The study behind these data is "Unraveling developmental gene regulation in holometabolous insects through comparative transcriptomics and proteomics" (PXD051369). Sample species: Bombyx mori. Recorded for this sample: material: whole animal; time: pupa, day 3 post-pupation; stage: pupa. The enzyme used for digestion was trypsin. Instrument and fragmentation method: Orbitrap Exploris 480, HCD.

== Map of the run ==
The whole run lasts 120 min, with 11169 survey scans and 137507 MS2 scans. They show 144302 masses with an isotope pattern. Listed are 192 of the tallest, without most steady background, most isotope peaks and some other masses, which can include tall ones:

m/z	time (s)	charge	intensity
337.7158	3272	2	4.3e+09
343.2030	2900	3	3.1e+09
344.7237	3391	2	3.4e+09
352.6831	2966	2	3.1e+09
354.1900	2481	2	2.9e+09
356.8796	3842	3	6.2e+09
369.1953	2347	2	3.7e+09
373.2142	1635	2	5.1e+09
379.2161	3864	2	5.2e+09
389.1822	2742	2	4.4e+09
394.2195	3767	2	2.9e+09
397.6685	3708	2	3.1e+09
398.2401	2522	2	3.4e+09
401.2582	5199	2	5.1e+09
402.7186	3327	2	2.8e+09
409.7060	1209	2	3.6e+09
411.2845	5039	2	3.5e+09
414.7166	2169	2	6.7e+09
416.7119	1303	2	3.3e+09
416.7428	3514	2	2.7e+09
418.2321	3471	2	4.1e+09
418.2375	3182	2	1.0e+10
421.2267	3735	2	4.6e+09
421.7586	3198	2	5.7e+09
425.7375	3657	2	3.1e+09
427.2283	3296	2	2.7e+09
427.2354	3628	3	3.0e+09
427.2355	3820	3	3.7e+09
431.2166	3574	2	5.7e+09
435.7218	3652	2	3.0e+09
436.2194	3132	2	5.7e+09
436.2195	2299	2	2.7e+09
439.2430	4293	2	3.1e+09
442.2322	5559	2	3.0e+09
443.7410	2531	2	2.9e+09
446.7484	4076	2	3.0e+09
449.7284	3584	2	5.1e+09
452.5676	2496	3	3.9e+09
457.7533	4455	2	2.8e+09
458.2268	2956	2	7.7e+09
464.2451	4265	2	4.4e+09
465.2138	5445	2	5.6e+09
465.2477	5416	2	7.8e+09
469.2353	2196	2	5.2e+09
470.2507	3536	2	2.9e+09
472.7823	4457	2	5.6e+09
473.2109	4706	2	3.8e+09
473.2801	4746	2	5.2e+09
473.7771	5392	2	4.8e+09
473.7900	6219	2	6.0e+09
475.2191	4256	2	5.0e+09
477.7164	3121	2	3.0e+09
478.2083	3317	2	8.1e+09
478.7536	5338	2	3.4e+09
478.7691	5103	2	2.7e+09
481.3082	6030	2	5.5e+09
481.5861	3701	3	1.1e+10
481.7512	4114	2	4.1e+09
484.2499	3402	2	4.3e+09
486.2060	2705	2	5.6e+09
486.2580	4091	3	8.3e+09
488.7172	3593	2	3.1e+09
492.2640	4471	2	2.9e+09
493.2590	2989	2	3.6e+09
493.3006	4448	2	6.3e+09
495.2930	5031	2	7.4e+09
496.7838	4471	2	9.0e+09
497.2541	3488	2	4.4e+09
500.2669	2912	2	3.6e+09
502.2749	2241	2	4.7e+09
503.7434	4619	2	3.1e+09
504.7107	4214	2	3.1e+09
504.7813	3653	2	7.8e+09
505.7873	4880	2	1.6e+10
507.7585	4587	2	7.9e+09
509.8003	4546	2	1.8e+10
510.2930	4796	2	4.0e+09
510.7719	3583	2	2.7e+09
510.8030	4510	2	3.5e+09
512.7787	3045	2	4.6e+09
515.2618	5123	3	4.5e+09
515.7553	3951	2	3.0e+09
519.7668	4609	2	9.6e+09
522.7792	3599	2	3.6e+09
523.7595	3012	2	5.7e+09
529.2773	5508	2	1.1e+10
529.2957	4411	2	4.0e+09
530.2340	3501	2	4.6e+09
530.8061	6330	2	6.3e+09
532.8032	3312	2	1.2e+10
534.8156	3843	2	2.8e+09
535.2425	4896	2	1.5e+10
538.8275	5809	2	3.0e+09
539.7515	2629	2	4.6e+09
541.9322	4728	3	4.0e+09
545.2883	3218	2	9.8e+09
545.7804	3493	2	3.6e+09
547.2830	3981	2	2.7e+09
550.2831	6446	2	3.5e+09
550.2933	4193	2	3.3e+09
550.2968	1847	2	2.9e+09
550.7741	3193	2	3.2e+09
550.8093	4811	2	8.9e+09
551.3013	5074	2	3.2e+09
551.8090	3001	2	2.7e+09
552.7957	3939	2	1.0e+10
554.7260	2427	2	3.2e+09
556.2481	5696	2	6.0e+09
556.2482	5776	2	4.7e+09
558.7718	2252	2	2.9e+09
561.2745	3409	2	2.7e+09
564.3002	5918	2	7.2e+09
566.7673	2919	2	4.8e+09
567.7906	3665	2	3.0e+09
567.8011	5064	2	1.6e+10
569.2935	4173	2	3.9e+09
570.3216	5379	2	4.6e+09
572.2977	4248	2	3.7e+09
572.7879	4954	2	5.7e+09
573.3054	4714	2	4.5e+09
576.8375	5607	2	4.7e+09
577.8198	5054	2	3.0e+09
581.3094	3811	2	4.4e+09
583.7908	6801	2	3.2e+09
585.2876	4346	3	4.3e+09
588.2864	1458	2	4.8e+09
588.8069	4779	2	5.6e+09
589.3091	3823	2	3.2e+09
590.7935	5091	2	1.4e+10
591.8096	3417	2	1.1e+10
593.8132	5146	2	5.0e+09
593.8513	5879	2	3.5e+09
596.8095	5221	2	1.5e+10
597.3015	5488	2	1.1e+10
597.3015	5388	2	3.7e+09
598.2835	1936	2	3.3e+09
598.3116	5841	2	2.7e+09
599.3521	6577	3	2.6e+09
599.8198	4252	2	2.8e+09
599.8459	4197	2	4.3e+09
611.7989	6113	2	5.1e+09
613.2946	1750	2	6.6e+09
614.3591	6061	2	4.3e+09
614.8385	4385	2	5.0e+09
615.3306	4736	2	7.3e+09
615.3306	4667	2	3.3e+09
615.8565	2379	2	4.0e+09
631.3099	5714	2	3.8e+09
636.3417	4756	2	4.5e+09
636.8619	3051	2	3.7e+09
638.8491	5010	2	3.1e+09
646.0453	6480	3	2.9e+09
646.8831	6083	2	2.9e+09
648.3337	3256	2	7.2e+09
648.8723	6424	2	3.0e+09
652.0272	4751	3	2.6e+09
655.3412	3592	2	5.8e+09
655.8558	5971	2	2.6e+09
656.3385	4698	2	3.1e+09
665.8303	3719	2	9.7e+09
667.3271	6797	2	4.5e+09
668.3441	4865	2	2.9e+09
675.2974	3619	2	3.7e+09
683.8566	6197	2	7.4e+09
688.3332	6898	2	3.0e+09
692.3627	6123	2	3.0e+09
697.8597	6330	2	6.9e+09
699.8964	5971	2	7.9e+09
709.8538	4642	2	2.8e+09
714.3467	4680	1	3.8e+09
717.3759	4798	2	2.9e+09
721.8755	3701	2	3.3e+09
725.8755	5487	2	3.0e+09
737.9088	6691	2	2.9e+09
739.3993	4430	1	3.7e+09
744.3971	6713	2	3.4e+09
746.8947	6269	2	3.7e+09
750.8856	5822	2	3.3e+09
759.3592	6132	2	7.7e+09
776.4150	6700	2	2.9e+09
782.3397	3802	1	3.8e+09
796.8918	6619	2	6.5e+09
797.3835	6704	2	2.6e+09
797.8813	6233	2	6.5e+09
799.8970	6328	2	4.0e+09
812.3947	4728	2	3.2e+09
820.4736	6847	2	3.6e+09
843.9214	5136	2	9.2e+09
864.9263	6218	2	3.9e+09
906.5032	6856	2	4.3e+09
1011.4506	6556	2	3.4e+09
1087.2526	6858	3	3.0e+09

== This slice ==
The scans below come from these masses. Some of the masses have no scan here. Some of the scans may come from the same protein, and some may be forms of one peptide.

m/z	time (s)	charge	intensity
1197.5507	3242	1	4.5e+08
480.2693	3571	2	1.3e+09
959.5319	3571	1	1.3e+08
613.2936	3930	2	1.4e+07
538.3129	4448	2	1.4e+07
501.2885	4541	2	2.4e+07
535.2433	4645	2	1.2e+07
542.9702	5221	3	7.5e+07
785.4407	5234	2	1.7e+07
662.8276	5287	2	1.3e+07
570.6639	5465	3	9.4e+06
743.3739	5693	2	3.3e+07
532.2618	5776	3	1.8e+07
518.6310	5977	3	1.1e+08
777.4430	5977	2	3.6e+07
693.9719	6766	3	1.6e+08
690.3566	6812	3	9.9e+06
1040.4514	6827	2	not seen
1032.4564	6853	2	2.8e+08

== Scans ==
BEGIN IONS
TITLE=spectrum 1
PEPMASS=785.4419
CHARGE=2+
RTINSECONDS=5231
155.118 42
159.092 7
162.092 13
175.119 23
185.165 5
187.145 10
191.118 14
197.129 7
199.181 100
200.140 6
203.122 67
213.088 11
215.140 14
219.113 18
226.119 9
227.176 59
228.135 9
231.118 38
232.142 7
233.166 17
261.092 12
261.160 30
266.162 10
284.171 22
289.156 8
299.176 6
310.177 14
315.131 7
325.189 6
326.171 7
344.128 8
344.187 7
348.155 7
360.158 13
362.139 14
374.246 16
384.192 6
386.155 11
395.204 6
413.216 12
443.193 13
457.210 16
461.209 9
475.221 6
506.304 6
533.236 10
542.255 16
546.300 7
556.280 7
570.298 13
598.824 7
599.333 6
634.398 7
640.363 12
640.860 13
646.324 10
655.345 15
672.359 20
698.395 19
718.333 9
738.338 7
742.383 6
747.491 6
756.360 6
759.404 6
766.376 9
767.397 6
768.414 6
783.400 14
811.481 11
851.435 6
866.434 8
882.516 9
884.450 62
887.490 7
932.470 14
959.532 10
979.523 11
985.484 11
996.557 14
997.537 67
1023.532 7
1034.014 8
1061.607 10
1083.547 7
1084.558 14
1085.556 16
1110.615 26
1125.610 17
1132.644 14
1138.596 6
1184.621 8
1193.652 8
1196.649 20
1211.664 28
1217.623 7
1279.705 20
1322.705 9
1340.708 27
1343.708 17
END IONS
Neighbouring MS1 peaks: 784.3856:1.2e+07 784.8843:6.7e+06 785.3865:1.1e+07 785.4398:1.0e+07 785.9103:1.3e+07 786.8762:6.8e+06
Potential peptides:
* LIFAENAIKLM[Oxidation]YK: 99%
Protein: Low molecular mass lipoprotein 3 (LP3, Q00802) (or a close relative)
Explained peaks: {"310.177": "y2", "457.210": "y3", "570.298": "y4", "698.395": "y5", "811.481": "y6", "882.516": "y7", "996.557": "y8", "1125.610": "y9", "1196.649": "y10", "598.824": "y10^2+", "1343.708": "y11", "672.359": "y11^2+", "227.176": "b2", "374.246": "b3", "759.404": "b7", "634.398": "y5-CH4SO", "979.523": "y8-NH3", "1061.607": "y9-CH4SO", "1132.644": "y10-CH4SO", "1279.705": "y11-CH4SO", "640.363": "y11-CH4SO^2+", "742.383": "b7-NH3", "199.181": "a2", "315.131": "int AEN", "348.155": "int FAE", "640.860": "y11-CH4SO^2+ M+1"}
Probable co-eluting peptide: VMETLLTQIEEHK, charge 2, m/z 785.91; its peaks: b2 231.118, y2 284.171, b3 360.158, y3 413.216, b4 461.209, y4 542.255, y5 655.345, y6 783.400, y7 884.450, y8 997.537, y9 1110.615, y10 1211.664, y11 1340.708

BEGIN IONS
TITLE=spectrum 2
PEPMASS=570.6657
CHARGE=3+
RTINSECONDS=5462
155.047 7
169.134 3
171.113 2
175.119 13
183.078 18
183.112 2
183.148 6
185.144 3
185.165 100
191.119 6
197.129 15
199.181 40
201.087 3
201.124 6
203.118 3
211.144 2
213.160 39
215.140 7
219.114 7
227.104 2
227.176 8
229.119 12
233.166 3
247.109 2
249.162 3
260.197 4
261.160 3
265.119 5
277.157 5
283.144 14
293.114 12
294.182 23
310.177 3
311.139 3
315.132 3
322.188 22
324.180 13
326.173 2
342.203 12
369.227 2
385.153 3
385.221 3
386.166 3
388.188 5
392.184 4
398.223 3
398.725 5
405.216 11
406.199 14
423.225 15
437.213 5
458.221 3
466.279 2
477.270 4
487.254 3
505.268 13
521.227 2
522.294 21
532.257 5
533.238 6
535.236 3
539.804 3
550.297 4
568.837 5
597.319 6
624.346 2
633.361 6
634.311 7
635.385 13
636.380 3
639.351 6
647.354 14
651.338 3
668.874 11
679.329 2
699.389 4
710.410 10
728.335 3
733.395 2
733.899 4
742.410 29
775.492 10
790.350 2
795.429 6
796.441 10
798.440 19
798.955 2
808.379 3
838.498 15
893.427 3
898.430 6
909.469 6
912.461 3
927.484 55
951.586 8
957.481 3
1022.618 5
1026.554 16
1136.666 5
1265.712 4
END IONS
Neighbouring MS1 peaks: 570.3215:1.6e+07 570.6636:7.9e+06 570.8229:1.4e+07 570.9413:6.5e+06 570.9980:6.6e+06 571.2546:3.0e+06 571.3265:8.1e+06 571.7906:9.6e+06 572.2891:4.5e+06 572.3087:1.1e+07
Relative to scan 1, this peptide measures about 140.11 Da heavier. Shared peaks include that scan's b2. Shifted by that mass: scan 1's y3 to 597.319 (y4 here), y4 to 710.410 (y5 here), y5 to 838.498 (y6 here), y6 to 951.586 (y7 here), y7 to 1022.618 (y8 here).
Potential peptides:
* LIFAENAIKLMYKR: 99%
Protein: Low molecular mass lipoprotein 3 (LP3, Q00802) (or a close relative)
Explained peaks: {"175.119": "y1", "466.279": "y3", "597.319": "y4", "710.410": "y5", "838.498": "y6", "951.586": "y7", "1022.618": "y8", "1136.666": "y9", "568.837": "y9^2+", "1265.712": "y10", "633.361": "y10^2+", "668.874": "y11^2+", "742.410": "y12^2+", "798.955": "y13^2+", "227.176": "b2", "624.346": "y10-H2O^2+", "733.899": "y12-NH3^2+", "199.181": "a2", "315.132": "int AEN", "386.166": "int AENA"}
Probable co-eluting peptide: IVEYIVEFK, charge 2, m/z 570.32; its peaks: b2 213.160, y2 294.182, b3 342.203, y3 423.225, b4 505.268, y4 522.294, y6 798.440, y7 927.484, y8 1026.554

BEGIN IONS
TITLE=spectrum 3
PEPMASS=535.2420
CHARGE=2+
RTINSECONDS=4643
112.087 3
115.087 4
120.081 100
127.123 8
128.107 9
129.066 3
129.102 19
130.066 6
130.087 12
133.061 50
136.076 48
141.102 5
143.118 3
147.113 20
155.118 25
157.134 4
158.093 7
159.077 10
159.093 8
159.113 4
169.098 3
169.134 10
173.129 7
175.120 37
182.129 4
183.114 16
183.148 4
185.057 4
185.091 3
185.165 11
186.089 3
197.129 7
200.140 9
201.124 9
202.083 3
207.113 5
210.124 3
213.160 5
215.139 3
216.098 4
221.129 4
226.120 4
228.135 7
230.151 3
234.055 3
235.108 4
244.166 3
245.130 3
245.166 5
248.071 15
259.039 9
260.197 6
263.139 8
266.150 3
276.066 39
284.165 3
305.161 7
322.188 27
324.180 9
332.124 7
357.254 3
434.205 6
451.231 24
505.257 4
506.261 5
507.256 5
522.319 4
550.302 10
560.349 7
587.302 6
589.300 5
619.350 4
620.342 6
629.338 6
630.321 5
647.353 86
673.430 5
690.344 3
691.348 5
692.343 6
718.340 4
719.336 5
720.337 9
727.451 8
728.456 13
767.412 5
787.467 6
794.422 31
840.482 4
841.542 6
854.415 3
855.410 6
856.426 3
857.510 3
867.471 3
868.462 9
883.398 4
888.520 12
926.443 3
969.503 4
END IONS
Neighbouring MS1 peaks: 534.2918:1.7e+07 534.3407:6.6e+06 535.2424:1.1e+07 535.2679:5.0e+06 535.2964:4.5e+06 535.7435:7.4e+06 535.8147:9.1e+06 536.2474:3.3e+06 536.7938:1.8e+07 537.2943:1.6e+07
Potential peptides:
* DC[Carbamidomethyl]FPVEFR: 99%
Protein: Low molecular mass lipoprotein 3 (LP3, Q00802) (or a close relative)
Explained peaks: {"175.120": "y1", "322.188": "y2", "451.231": "y3", "550.302": "y4", "647.353": "y5", "324.180": "y5^2+", "794.422": "y6", "276.066": "b2", "158.093": "y1-NH3", "305.161": "y2-NH3", "434.205": "y3-NH3", "629.338": "y5-H2O", "630.321": "y5-NH3", "248.071": "a2", "169.134": "int PV-CO", "197.129": "int PV", "245.130": "int FP", "112.087": "R-NH3 immonium", "120.081": "F immonium"}

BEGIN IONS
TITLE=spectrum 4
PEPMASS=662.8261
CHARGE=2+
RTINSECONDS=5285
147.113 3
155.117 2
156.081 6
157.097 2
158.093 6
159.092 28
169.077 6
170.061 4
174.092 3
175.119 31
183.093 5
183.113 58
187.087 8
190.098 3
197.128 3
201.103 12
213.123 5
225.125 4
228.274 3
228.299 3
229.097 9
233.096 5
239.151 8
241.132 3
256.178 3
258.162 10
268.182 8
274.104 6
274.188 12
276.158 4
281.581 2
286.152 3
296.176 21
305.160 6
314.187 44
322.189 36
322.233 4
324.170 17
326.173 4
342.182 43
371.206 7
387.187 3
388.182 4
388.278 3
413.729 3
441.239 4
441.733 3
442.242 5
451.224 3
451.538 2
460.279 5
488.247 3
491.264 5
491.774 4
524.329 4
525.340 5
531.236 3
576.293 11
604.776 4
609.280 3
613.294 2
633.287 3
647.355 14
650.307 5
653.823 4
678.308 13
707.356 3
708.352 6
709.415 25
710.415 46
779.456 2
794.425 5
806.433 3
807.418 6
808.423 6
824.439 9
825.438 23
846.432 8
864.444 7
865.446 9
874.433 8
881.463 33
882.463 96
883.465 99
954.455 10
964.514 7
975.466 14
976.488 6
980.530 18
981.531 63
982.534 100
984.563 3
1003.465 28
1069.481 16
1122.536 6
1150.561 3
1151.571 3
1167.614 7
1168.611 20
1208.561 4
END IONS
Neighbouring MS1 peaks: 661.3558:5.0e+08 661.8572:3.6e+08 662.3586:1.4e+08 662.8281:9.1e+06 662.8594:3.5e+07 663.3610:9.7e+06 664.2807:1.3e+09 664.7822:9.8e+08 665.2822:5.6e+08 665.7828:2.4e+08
Relative to scan 3, the neutral mass is about 255.17 Da heavier. Recurring here: that scan's y1, y2, y5 and y6. Shifted by that mass: scan 3's b2 to 531.236 (b4 here).
Potential peptides:
* VRDC[Carbamidomethyl]FPVEFR: 99%
Protein: Low molecular mass lipoprotein 3 (LP3, Q00802) (or a close relative)
Explained peaks: {"175.119": "y1", "322.189": "y2", "647.355": "y5", "794.425": "y6", "954.455": "y7", "1069.481": "y8", "613.294": "y9^2+", "256.178": "b2", "371.206": "b3", "531.236": "b4", "678.308": "b5", "388.182": "b6^2+", "874.433": "b7", "1003.465": "b8", "158.093": "y1-NH3", "305.160": "y2-NH3", "1208.561": "y9-NH3", "604.776": "y9-NH3^2+", "239.151": "b2-NH3", "650.307": "a5", "846.432": "a7", "653.823": "prec-H2O^2+"}

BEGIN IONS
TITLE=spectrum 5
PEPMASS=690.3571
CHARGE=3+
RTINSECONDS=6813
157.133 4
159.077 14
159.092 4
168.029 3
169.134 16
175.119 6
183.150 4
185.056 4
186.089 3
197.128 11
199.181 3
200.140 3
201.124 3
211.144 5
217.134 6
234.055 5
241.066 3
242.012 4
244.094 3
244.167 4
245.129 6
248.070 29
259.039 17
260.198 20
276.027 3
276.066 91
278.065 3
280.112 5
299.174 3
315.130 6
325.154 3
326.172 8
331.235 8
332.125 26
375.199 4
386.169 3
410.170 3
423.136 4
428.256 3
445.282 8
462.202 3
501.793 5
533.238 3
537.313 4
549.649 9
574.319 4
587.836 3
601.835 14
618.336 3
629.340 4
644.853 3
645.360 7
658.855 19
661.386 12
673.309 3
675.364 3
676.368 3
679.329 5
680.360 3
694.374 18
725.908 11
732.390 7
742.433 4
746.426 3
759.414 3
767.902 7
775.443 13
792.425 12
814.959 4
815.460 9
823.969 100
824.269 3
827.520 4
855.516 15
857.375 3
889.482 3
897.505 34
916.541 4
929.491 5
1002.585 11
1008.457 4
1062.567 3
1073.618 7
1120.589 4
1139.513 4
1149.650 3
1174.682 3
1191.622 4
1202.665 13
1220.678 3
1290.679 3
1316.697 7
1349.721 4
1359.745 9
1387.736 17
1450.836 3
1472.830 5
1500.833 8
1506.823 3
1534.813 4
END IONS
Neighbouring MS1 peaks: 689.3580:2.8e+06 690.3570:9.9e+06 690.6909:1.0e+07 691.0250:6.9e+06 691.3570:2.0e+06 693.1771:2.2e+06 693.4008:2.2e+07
Potential peptides:
* DC[Carbamidomethyl]FPVEFRLIFAENAIK: 99%
Protein: Low molecular mass lipoprotein 3 (LP3, Q00802) (or a close relative)
Explained peaks: {"260.198": "y2", "331.235": "y3", "445.282": "y4", "574.319": "y5", "645.360": "y6", "792.425": "y7", "661.386": "y11^2+", "725.908": "y12^2+", "775.443": "y13^2+", "823.969": "y14^2+", "549.649": "y14^3+", "897.505": "y15^2+", "276.066": "b2", "423.136": "b3", "428.256": "y4-NH3", "814.959": "y14-H2O^2+", "815.460": "y14-NH3^2+", "248.070": "a2", "169.134": "int PV-CO", "186.089": "int NA", "197.128": "int PV", "217.134": "int FP-CO", "244.094": "int EN", "245.129": "int FP", "299.174": "int NAI", "315.130": "int AEN", "326.172": "int PVE", "386.169": "int AENA", "462.202": "int FAEN", "629.340": "int PVEFR"}

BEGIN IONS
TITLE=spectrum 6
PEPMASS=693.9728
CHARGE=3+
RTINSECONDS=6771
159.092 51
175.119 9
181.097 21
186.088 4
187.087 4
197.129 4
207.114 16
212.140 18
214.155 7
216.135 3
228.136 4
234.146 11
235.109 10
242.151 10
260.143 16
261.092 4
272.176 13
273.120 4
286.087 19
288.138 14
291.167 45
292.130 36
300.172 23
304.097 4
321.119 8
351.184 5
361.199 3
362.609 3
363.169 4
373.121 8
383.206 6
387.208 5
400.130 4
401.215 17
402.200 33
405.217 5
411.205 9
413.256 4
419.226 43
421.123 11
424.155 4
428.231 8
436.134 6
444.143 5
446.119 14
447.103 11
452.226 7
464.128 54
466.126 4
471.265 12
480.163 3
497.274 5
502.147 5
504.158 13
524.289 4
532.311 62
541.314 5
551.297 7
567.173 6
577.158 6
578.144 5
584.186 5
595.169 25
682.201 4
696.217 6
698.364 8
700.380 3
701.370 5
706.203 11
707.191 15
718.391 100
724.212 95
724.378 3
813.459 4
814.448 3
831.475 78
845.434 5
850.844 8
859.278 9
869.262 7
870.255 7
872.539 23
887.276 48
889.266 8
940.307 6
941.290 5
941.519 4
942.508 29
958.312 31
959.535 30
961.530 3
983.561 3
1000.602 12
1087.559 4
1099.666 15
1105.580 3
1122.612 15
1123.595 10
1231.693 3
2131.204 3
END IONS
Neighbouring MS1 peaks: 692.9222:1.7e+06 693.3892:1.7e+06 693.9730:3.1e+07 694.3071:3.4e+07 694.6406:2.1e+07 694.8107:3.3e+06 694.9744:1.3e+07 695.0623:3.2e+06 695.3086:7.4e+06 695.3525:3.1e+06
Potential peptides:
* [Acetyl]-M[Oxidation]NC[Carbamidomethyl]MEYAYQLWLQGSK: 40%
Protein: Low molecular mass lipoprotein 3 (LP3, Q00802) (or a close relative), if the peptide is right
Explained peaks: {"234.146": "y2", "291.167": "y3", "419.226": "y4", "532.311": "y5", "718.391": "y6", "831.475": "y7", "959.535": "y8", "304.097": "b2", "464.128": "b3", "595.169": "b4", "724.212": "b5", "887.276": "b6", "958.312": "b7", "216.135": "y2-H2O", "401.215": "y4-H2O", "402.200": "y4-NH3", "700.380": "y6-H2O", "701.370": "y6-NH3", "351.184": "y6-NH3^2+", "813.459": "y7-H2O", "814.448": "y7-NH3", "941.519": "y8-H2O", "942.508": "y8-NH3", "471.265": "y8-H2O^2+", "1105.580": "y9-NH3", "286.087": "b2-H2O", "400.130": "b3-CH4SO", "446.119": "b3-H2O", "447.103": "b3-NH3", "577.158": "b4-H2O", "578.144": "b4-NH3", "706.203": "b5-H2O", "707.191": "b5-NH3", "869.262": "b6-H2O", "870.255": "b6-NH3", "940.307": "b7-H2O", "941.290": "b7-NH3", "436.134": "a3", "567.173": "a4", "696.217": "a5", "859.278": "a6", "186.088": "int QG", "207.114": "int YA-CO", "214.155": "int QL-CO", "235.109": "int YA", "242.151": "int QL", "261.092": "int ME", "272.176": "int LW-CO", "273.120": "int QGS", "292.130": "int YQ", "300.172": "int LW", "363.169": "int AYQ", "405.217": "int YQL", "413.256": "int LWL", "421.123": "int C[Carbamidomethyl]ME", "424.155": "int MEY", "428.231": "int QLW", "541.314": "int QLWL", "584.186": "int C[Carbamidomethyl]MEY", "159.092": "W immonium"}

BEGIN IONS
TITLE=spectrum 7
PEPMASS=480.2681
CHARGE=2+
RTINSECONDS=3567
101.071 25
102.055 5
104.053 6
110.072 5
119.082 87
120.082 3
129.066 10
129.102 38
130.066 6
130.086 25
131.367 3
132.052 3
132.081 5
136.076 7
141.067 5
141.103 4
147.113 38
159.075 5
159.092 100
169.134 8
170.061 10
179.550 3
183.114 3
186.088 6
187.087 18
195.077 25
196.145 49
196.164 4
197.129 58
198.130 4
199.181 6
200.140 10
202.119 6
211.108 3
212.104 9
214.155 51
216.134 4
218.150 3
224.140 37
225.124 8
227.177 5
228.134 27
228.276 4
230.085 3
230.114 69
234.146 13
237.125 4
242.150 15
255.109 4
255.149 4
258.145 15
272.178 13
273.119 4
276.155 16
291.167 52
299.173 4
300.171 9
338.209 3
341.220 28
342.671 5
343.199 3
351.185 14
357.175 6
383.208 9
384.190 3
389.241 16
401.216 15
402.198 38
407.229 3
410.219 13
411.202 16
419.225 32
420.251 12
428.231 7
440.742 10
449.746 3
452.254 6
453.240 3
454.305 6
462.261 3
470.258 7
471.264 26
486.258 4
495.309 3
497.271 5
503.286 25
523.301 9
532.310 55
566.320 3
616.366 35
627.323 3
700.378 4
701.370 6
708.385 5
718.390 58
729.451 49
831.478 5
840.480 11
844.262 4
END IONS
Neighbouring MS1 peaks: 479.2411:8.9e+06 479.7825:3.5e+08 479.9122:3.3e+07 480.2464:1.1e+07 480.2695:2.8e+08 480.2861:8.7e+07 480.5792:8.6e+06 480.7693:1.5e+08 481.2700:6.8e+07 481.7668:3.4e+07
Potential peptides:
* QLWLQGSK: 99%
Protein: Low molecular mass lipoprotein 3 (LP3, Q00802) (or a close relative)
Explained peaks: {"147.113": "y1", "234.146": "y2", "291.167": "y3", "419.225": "y4", "532.310": "y5", "718.390": "y6", "831.478": "y7", "242.150": "b2", "428.231": "b3", "129.102": "y1-H2O", "130.086": "y1-NH3", "216.134": "y2-H2O", "401.216": "y4-H2O", "402.198": "y4-NH3", "258.145": "y5-NH3^2+", "700.378": "y6-H2O", "701.370": "y6-NH3", "351.185": "y6-NH3^2+", "224.140": "b2-H2O", "225.124": "b2-NH3", "410.219": "b3-H2O", "411.202": "b3-NH3", "523.301": "b4-H2O", "708.385": "b6-H2O", "101.071": "a1", "214.155": "a2", "471.264": "prec-H2O^2+", "186.088": "int QG", "255.109": "int QGS-H2O", "272.178": "int LW-CO", "273.119": "int QGS", "299.173": "int LQG", "300.171": "int LW", "159.092": "W immonium"}

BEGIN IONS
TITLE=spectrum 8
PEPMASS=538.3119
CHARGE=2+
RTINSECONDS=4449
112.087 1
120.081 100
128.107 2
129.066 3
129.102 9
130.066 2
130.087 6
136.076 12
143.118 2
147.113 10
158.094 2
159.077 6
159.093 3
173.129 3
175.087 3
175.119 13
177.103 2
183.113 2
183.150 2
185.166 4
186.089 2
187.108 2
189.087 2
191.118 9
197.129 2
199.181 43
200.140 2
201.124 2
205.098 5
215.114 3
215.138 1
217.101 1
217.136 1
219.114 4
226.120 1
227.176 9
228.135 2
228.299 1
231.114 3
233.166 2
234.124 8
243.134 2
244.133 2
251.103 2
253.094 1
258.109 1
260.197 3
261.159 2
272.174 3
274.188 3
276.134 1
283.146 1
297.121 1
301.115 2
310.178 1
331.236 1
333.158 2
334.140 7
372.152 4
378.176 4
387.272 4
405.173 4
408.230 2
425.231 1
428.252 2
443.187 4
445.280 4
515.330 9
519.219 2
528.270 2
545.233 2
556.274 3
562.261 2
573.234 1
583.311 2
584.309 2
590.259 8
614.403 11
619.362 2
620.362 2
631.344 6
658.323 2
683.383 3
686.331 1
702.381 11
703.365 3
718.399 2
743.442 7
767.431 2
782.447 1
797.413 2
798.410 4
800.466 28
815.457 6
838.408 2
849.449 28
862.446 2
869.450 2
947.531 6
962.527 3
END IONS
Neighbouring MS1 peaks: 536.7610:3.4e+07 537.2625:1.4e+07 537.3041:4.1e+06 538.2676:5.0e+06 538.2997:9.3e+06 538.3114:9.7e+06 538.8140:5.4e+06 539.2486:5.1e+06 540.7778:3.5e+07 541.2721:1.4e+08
Compared with scan 1, this peptide measures about 494.26 Da lighter. Shared peaks include scan 1's b2. Moved by the same mass, divided by the ion's charge: scan 1's y10 to 702.381 (y6 here), y11 to 849.449 (y7 here), y11^2+ to 425.231 (y7^2+ here).
Potential peptides:
* LIFAE[Carbamidomethyl]NAIK: 75%
Protein: Low molecular mass lipoprotein 3 (LP3, Q00802) (or a close relative), if the peptide is right
Explained peaks: {"147.113": "y1", "260.197": "y2", "331.236": "y3", "702.381": "y6", "849.449": "y7", "425.231": "y7^2+", "962.527": "y8", "227.176": "b2", "445.280": "b4", "631.344": "b5", "129.102": "y1-H2O", "130.087": "y1-NH3", "428.252": "y4-NH3", "798.410": "b7-H2O", "199.181": "a2", "158.094": "int NA-CO", "186.089": "int NA", "191.118": "int FA-CO", "219.114": "int FA", "233.166": "int IF-CO", "258.109": "int AE[Carbamidomethyl]", "261.159": "int IF", "301.115": "int E[Carbamidomethyl]N", "372.152": "int AE[Carbamidomethyl]N", "443.187": "int AE[Carbamidomethyl]NA", "519.219": "int FAE[Carbamidomethyl]N", "120.081": "F immonium"}

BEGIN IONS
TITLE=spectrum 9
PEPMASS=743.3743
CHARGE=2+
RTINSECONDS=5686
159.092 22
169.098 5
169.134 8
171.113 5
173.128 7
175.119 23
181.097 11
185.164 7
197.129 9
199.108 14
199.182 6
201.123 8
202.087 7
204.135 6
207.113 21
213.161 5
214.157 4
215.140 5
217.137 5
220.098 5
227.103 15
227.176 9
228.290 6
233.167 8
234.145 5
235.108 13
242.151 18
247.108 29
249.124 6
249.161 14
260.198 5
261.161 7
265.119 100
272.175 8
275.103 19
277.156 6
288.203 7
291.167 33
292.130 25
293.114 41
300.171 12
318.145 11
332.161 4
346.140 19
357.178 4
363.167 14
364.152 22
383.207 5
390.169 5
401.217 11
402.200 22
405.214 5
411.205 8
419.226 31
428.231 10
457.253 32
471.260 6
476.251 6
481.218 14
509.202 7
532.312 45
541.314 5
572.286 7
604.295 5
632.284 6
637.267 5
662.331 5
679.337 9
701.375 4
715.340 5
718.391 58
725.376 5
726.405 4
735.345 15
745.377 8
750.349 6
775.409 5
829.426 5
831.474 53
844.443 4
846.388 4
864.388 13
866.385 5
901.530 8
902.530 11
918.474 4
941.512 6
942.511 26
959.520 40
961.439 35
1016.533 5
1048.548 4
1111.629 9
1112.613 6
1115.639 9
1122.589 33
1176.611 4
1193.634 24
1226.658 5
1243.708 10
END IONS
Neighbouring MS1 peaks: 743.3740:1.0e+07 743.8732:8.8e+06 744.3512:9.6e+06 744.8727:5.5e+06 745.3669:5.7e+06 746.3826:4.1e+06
Against scan 7, the neutral mass is about 526.21 Da heavier. Shared peaks include scan 7's y2, y3, y4, y5, y6 and y7.
Potential peptides:
* EYAYQLWLQGSK: 99%
Protein: Low molecular mass lipoprotein 3 (LP3, Q00802) (or a close relative)
Explained peaks: {"234.145": "y2", "291.167": "y3", "419.226": "y4", "532.312": "y5", "718.391": "y6", "831.474": "y7", "1122.589": "y9", "1193.634": "y10", "293.114": "b2", "364.152": "b3", "401.217": "y4-H2O", "402.200": "y4-NH3", "942.511": "y8-NH3", "471.260": "y8-H2O^2+", "1176.611": "y10-NH3", "275.103": "b2-H2O", "346.140": "b3-H2O", "509.202": "b4-H2O", "637.267": "b5-H2O", "750.349": "b6-H2O", "265.119": "a2", "207.113": "int YA-CO", "214.157": "int QL-CO", "235.108": "int YA", "242.151": "int QL", "272.175": "int LW-CO", "292.130": "int YQ", "300.171": "int LW", "363.167": "int AYQ", "405.214": "int YQL", "428.231": "int QLW", "476.251": "int AYQL", "541.314": "int QLWL", "159.092": "W immonium"}

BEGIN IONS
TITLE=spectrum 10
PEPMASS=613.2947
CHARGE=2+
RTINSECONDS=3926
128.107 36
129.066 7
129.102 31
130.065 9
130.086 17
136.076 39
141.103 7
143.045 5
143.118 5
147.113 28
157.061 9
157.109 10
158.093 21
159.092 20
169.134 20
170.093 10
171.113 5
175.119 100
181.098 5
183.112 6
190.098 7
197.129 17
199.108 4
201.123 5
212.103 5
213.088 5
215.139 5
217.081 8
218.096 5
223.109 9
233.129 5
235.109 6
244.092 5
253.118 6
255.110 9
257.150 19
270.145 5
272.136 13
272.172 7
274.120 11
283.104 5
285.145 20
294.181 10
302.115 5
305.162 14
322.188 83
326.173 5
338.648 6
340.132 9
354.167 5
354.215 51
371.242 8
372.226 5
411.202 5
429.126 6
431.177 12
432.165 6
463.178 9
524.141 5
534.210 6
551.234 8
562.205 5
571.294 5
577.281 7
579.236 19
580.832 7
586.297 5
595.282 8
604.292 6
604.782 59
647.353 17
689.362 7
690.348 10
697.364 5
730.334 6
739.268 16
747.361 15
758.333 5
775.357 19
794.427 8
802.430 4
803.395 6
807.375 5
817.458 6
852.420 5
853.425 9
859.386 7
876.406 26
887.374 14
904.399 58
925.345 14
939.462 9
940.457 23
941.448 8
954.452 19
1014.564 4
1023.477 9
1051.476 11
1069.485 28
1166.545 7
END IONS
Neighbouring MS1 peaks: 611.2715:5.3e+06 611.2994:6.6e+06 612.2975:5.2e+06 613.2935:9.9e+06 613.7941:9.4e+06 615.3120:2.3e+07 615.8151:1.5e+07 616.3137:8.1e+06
Against scan 4, the neutral mass is about 99.06 Da lighter. Shared peaks include that scan's y1, y2, y5, y6, y7 and y8. Shifted by that mass, divided by the ion's charge: scan 4's b3 to 272.136 (b2 here), b4 to 432.165 (b3 here), b5 to 579.236 (b4 here), b6^2+ to 338.648 (b5^2+ here), b7 to 775.357 (b6 here).
Potential peptides:
* RDC[Carbamidomethyl]FPVEFR: 99%
Protein: Low molecular mass lipoprotein 3 (LP3, Q00802) (or a close relative)
Explained peaks: {"175.119": "y1", "322.188": "y2", "647.353": "y5", "794.427": "y6", "954.452": "y7", "1069.485": "y8", "272.136": "b2", "432.165": "b3", "579.236": "b4", "338.648": "b5^2+", "775.357": "b6", "904.399": "b7", "1051.476": "b8", "157.109": "y1-H2O", "158.093": "y1-NH3", "305.162": "y2-NH3", "255.110": "b2-NH3", "562.205": "b4-NH3", "758.333": "b6-NH3", "887.374": "b7-NH3", "747.361": "a6", "876.406": "a7", "1023.477": "a8", "604.292": "prec-H2O^2+", "604.782": "prec-NH3^2+", "326.173": "int PVE"}

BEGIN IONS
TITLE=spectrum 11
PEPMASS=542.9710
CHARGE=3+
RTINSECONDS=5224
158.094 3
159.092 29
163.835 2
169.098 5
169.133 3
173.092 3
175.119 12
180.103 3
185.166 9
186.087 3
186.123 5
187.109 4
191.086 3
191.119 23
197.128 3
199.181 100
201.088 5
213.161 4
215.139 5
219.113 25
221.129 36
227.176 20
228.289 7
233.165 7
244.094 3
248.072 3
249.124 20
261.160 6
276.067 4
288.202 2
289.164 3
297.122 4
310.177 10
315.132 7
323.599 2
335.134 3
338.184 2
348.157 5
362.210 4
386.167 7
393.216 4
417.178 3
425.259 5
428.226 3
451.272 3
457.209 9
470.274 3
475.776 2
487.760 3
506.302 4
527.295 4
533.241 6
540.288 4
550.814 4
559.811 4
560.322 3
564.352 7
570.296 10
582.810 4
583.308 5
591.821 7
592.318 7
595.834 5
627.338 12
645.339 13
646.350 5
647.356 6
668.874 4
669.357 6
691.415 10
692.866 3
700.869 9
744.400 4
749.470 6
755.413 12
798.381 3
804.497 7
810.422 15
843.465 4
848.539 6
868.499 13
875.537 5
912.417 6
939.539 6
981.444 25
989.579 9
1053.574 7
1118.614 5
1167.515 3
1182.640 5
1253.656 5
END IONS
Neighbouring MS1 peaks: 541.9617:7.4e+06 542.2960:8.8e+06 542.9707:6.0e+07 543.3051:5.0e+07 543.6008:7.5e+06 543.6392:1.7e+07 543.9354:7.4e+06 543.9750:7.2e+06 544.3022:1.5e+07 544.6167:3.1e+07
Compared with scan 1, the neutral mass is about 57.02 Da heavier. The peaks in common include scan 1's b2, y2, y3 and y4. Shifted by that mass: scan 1's y5 to 755.413, y6 to 868.499, y7 to 939.539, y8 to 1053.574, y9 to 1182.640.
Potential peptides:
* LIFAENAIK[Carbamidomethyl]LM[Oxidation]YK: 90%
Protein: Low molecular mass lipoprotein 3 (LP3, Q00802) (or a close relative)
Explained peaks: {"310.177": "y2", "457.209": "y3", "570.296": "y4", "755.413": "y5", "868.499": "y6", "939.539": "y7", "470.274": "y7^2+", "1053.574": "y8", "527.295": "y8^2+", "1182.640": "y9", "591.821": "y9^2+", "1253.656": "y10", "627.338": "y10^2+", "700.869": "y11^2+", "227.176": "b2", "393.216": "y3-CH4SO", "506.302": "y4-CH4SO", "691.415": "y5-CH4SO", "804.497": "y6-CH4SO", "875.537": "y7-CH4SO", "989.579": "y8-CH4SO", "582.810": "y9-H2O^2+", "583.308": "y9-NH3^2+", "668.874": "y11-CH4SO^2+", "199.181": "a2", "297.122": "int AEN-H2O", "315.132": "int AEN", "348.157": "int FAE", "386.167": "int AENA", "592.318": "y9^2+ M+1"}

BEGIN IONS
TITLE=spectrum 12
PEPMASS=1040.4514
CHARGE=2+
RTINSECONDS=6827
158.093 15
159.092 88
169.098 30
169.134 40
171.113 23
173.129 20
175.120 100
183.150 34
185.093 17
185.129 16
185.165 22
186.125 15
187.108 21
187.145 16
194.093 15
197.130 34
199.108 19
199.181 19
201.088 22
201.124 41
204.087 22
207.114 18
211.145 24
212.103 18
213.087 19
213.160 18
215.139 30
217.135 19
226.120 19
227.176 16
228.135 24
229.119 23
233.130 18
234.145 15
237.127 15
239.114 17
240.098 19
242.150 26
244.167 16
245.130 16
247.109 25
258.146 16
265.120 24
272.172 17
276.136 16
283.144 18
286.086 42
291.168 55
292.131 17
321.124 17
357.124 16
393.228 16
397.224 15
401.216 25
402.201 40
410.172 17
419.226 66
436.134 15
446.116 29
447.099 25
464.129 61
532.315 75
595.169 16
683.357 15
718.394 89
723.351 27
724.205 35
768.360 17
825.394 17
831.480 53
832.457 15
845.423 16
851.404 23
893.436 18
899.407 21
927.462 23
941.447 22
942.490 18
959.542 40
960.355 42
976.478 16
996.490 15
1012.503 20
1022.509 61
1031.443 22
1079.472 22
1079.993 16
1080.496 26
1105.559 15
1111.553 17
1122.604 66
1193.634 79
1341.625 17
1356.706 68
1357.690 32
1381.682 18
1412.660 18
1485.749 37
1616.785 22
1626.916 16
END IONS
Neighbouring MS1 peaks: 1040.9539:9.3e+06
Relative to scan 9, the neutral mass is about 594.15 Da heavier. The peaks in common include scan 9's y2, y3, y4, y5, y6, y7, y9 and y10.
Potential peptides:
* [Acetyl]-M[Oxidation]NC[Carbamidomethyl]MEYAYQLWLQGSK: 75%
Protein: Low molecular mass lipoprotein 3 (LP3, Q00802) (or a close relative), if the peptide is right
Explained peaks: {"234.145": "y2", "291.168": "y3", "419.226": "y4", "532.315": "y5", "718.394": "y6", "831.480": "y7", "959.542": "y8", "1122.604": "y9", "1193.634": "y10", "1356.706": "y11", "1485.749": "y12", "1616.785": "y13", "464.129": "b3", "595.169": "b4", "724.205": "b5", "401.216": "y4-H2O", "402.201": "y4-NH3", "1105.559": "y9-NH3", "240.098": "b2-CH4SO", "286.086": "b2-H2O", "446.116": "b3-H2O", "447.099": "b3-NH3", "436.134": "a3", "1031.443": "prec-H2O^2+", "159.092": "W immonium"}

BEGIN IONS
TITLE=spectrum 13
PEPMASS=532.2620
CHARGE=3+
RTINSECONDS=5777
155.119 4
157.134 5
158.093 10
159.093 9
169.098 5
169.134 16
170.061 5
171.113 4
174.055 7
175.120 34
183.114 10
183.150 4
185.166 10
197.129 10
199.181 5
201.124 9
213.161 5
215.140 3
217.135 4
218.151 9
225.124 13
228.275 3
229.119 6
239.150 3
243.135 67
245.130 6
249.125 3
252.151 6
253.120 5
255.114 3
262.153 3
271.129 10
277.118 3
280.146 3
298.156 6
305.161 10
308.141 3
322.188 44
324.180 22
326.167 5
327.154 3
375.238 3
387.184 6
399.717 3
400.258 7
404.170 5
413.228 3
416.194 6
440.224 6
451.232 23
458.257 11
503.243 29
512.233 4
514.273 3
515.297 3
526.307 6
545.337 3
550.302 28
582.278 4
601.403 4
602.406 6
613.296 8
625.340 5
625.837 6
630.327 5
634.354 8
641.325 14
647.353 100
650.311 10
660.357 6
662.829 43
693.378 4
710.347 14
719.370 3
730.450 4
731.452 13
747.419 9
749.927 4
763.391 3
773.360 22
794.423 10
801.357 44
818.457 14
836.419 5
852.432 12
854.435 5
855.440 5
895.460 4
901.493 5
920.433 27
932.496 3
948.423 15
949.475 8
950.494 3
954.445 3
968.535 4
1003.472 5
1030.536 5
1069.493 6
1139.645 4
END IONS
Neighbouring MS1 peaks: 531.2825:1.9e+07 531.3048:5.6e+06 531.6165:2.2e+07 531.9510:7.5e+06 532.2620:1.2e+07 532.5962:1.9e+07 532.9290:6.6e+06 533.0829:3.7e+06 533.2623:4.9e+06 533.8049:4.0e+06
Against scan 4, this peptide measures about 270.13 Da heavier. The peaks in common include that scan's y1, y2, y5, y6, y7, y8 and y9^2+. Shifted by that mass: that scan's b3 to 641.325 (b5 here), b4 to 801.357 (b6 here), b5 to 948.423 (b7 here).
Potential peptides:
* [Acetyl]-DIVRDC[Carbamidomethyl]FPVEFR: 85%
Protein: Low molecular mass lipoprotein 3 (LP3, Q00802) (or a close relative)
Explained peaks: {"175.120": "y1", "322.188": "y2", "451.232": "y3", "550.302": "y4", "647.353": "y5", "324.180": "y5^2+", "794.423": "y6", "954.445": "y7", "1069.493": "y8", "613.296": "y9^2+", "662.829": "y10^2+", "719.370": "y11^2+", "271.129": "b2", "641.325": "b5", "801.357": "b6", "948.423": "b7", "158.093": "y1-NH3", "305.161": "y2-NH3", "630.327": "y5-NH3", "253.120": "b2-H2O", "243.135": "a2", "773.360": "a6", "920.433": "a7", "169.134": "int PV-CO", "185.166": "int IV-CO", "197.129": "int PV", "201.124": "int VE-CO", "213.161": "int IV", "217.135": "int FP-CO", "229.119": "int VE", "245.130": "int FP", "249.125": "int EF-CO", "277.118": "int EF"}

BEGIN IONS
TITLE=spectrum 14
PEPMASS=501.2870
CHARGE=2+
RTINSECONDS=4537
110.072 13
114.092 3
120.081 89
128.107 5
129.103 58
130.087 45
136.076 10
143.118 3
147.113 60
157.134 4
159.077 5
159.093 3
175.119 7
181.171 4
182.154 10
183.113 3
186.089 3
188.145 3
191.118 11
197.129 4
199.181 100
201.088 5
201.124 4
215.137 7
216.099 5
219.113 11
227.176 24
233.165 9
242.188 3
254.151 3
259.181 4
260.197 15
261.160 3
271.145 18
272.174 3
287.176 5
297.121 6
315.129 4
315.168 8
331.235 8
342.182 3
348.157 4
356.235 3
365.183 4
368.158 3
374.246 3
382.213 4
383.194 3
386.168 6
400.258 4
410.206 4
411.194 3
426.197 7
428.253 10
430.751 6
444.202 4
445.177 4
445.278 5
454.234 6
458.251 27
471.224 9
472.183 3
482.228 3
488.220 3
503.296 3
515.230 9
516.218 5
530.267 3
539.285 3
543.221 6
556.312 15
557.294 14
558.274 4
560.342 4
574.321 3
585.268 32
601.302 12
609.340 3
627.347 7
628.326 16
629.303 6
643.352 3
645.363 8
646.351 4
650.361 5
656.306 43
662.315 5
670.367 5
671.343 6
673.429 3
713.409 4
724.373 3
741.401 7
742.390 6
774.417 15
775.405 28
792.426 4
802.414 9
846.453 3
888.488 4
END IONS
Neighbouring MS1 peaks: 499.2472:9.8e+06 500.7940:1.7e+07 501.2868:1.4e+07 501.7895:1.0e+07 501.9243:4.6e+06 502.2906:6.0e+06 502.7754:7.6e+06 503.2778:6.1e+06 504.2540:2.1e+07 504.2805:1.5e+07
Against scan 2, this peptide measures about 708.42 Da lighter. Shared peaks include scan 2's b2. Shifted by that mass: scan 2's y9 to 428.253 (y4 here), y10 to 557.294 (y5 here).
Potential peptides:
* LIFAEN[Ammonia-loss]AIK: 70%
Protein: Low molecular mass lipoprotein 3 (LP3, Q00802) (or a close relative), if the peptide is right
Explained peaks: {"147.113": "y1", "260.197": "y2", "331.235": "y3", "428.253": "y4", "557.294": "y5", "628.326": "y6", "775.405": "y7", "888.488": "y8", "227.176": "b2", "374.246": "b3", "445.278": "b4", "574.321": "b5", "671.343": "b6", "742.390": "b7", "129.103": "y1-H2O", "130.087": "y1-NH3", "242.188": "y2-H2O", "539.285": "y5-H2O", "356.235": "b3-H2O", "556.312": "b5-H2O", "724.373": "b7-H2O", "199.181": "a2", "643.352": "a6", "191.118": "int FA-CO", "201.088": "int AE", "219.113": "int FA", "233.165": "int IF-CO", "261.160": "int IF", "348.157": "int FAE", "120.081": "F immonium"}

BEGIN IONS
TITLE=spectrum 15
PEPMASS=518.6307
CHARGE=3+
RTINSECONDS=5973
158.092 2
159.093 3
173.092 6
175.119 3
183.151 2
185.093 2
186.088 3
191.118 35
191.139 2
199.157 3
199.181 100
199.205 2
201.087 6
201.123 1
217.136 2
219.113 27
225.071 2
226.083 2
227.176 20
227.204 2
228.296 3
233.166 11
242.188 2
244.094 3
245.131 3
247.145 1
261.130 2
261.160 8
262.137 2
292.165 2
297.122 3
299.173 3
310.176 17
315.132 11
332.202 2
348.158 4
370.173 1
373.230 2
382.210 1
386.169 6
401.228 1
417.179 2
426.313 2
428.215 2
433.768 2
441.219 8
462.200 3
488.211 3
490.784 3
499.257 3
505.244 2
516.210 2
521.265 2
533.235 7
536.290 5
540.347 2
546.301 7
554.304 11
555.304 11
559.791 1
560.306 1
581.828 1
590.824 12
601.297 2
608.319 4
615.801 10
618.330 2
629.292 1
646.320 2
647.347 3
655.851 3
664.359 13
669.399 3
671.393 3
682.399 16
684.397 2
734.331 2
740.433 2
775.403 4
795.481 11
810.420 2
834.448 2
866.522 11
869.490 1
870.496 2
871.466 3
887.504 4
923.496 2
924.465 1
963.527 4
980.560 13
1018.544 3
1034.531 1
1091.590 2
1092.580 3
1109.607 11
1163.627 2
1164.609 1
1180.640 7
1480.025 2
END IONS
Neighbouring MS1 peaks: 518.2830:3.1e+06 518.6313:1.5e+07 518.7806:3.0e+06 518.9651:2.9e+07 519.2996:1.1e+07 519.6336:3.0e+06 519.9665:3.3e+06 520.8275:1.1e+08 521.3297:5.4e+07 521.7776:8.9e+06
Compared with scan 1, this peptide measures about 16.00 Da lighter. The peaks in common include that scan's b2 and y2. Shifted by that mass: scan 1's y3 to 441.219, y4 to 554.304, y5 to 682.399, y6 to 795.481, y7 to 866.522.
Potential peptides:
* LIFAENAIKLMYK: 99%
Protein: Low molecular mass lipoprotein 3 (LP3, Q00802) (or a close relative)
Explained peaks: {"310.176": "y2", "441.219": "y3", "554.304": "y4", "682.399": "y5", "795.481": "y6", "866.522": "y7", "433.768": "y7^2+", "980.560": "y8", "490.784": "y8^2+", "1109.607": "y9", "555.304": "y9^2+", "1180.640": "y10", "590.824": "y10^2+", "664.359": "y11^2+", "227.176": "b2", "292.165": "y2-H2O", "536.290": "y4-H2O", "963.527": "y8-NH3", "1091.590": "y9-H2O", "1092.580": "y9-NH3", "546.301": "y9-H2O^2+", "1163.627": "y10-NH3", "655.851": "y11-NH3^2+", "199.181": "a2", "158.092": "int NA-CO", "173.092": "int AE-CO", "186.088": "int NA", "191.118": "int FA-CO", "201.087": "int AE", "217.136": "int LM-CO", "219.113": "int FA", "226.083": "int EN-H2O", "233.166": "int IF-CO", "242.188": "int IK", "244.094": "int EN", "245.131": "int LM", "261.160": "int IF", "297.122": "int AEN-H2O", "299.173": "int NAI", "315.132": "int AEN", "348.158": "int FAE", "373.230": "int KLM", "386.169": "int AENA", "428.215": "int ENAI", "462.200": "int FAEN"}

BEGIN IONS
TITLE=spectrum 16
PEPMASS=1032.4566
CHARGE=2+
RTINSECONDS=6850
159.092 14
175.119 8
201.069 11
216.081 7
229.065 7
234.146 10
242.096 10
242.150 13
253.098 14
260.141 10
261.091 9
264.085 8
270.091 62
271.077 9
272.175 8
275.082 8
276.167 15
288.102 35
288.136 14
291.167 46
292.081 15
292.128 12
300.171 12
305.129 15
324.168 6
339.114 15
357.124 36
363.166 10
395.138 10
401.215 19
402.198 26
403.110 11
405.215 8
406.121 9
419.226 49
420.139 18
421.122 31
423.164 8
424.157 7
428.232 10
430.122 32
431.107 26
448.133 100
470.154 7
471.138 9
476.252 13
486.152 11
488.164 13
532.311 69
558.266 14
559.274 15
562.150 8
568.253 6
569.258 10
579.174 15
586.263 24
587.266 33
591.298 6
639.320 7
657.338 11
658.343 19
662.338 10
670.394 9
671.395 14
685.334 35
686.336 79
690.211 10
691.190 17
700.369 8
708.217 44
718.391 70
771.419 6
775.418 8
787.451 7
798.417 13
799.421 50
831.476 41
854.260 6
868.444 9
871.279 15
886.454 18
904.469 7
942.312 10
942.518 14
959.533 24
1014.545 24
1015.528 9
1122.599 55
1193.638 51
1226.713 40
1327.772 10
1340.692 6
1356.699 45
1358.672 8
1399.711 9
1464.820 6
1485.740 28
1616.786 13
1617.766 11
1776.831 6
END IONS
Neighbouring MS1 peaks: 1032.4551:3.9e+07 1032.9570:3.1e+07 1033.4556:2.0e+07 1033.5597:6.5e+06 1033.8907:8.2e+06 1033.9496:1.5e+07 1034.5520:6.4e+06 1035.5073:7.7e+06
Potential peptides: unknown

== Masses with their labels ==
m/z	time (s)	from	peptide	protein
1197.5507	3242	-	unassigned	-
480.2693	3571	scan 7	QLWLQGSK	LP3 (or a close relative)
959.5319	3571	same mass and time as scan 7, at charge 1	QLWLQGSK	LP3 (or a close relative)
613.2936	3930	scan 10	RDC[Carbamidomethyl]FPVEFR	LP3 (or a close relative)
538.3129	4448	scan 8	LIFAE[Carbamidomethyl]NAIK (uncertain)	LP3 (or a close relative), if the peptide is right
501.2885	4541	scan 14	LIFAEN[Ammonia-loss]AIK (uncertain)	LP3 (or a close relative), if the peptide is right
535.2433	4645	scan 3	DC[Carbamidomethyl]FPVEFR	LP3 (or a close relative)
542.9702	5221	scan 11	LIFAENAIK[Carbamidomethyl]LM[Oxidation]YK	LP3 (or a close relative)
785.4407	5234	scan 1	LIFAENAIKLM[Oxidation]YK	LP3 (or a close relative)
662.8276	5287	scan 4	VRDC[Carbamidomethyl]FPVEFR	LP3 (or a close relative)
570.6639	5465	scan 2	LIFAENAIKLMYKR	LP3 (or a close relative)
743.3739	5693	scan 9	EYAYQLWLQGSK	LP3 (or a close relative)
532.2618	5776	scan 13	[Acetyl]-DIVRDC[Carbamidomethyl]FPVEFR	LP3 (or a close relative)
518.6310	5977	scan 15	LIFAENAIKLMYK	LP3 (or a close relative)
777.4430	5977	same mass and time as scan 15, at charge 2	LIFAENAIKLMYK	LP3 (or a close relative)
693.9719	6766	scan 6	[Acetyl]-M[Oxidation]NC[Carbamidomethyl]MEYAYQLWLQGSK (only a guess)	LP3 (or a close relative), if the peptide is right
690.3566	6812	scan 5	DC[Carbamidomethyl]FPVEFRLIFAENAIK	LP3 (or a close relative)
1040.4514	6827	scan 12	[Acetyl]-M[Oxidation]NC[Carbamidomethyl]MEYAYQLWLQGSK (uncertain)	LP3 (or a close relative), if the peptide is right
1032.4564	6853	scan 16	unassigned	-

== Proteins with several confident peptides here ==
- Scans 1, 2, 3, 4, 5, 7, 9, 10, 11, 13 and 15: 9 peptides of Low molecular mass lipoprotein 3 (LP3, Q00802). These scans cover residues 76-113 of its 256 residues. Each could also come from a close relative. Scans 6, 8, 12 and 14 may belong here too.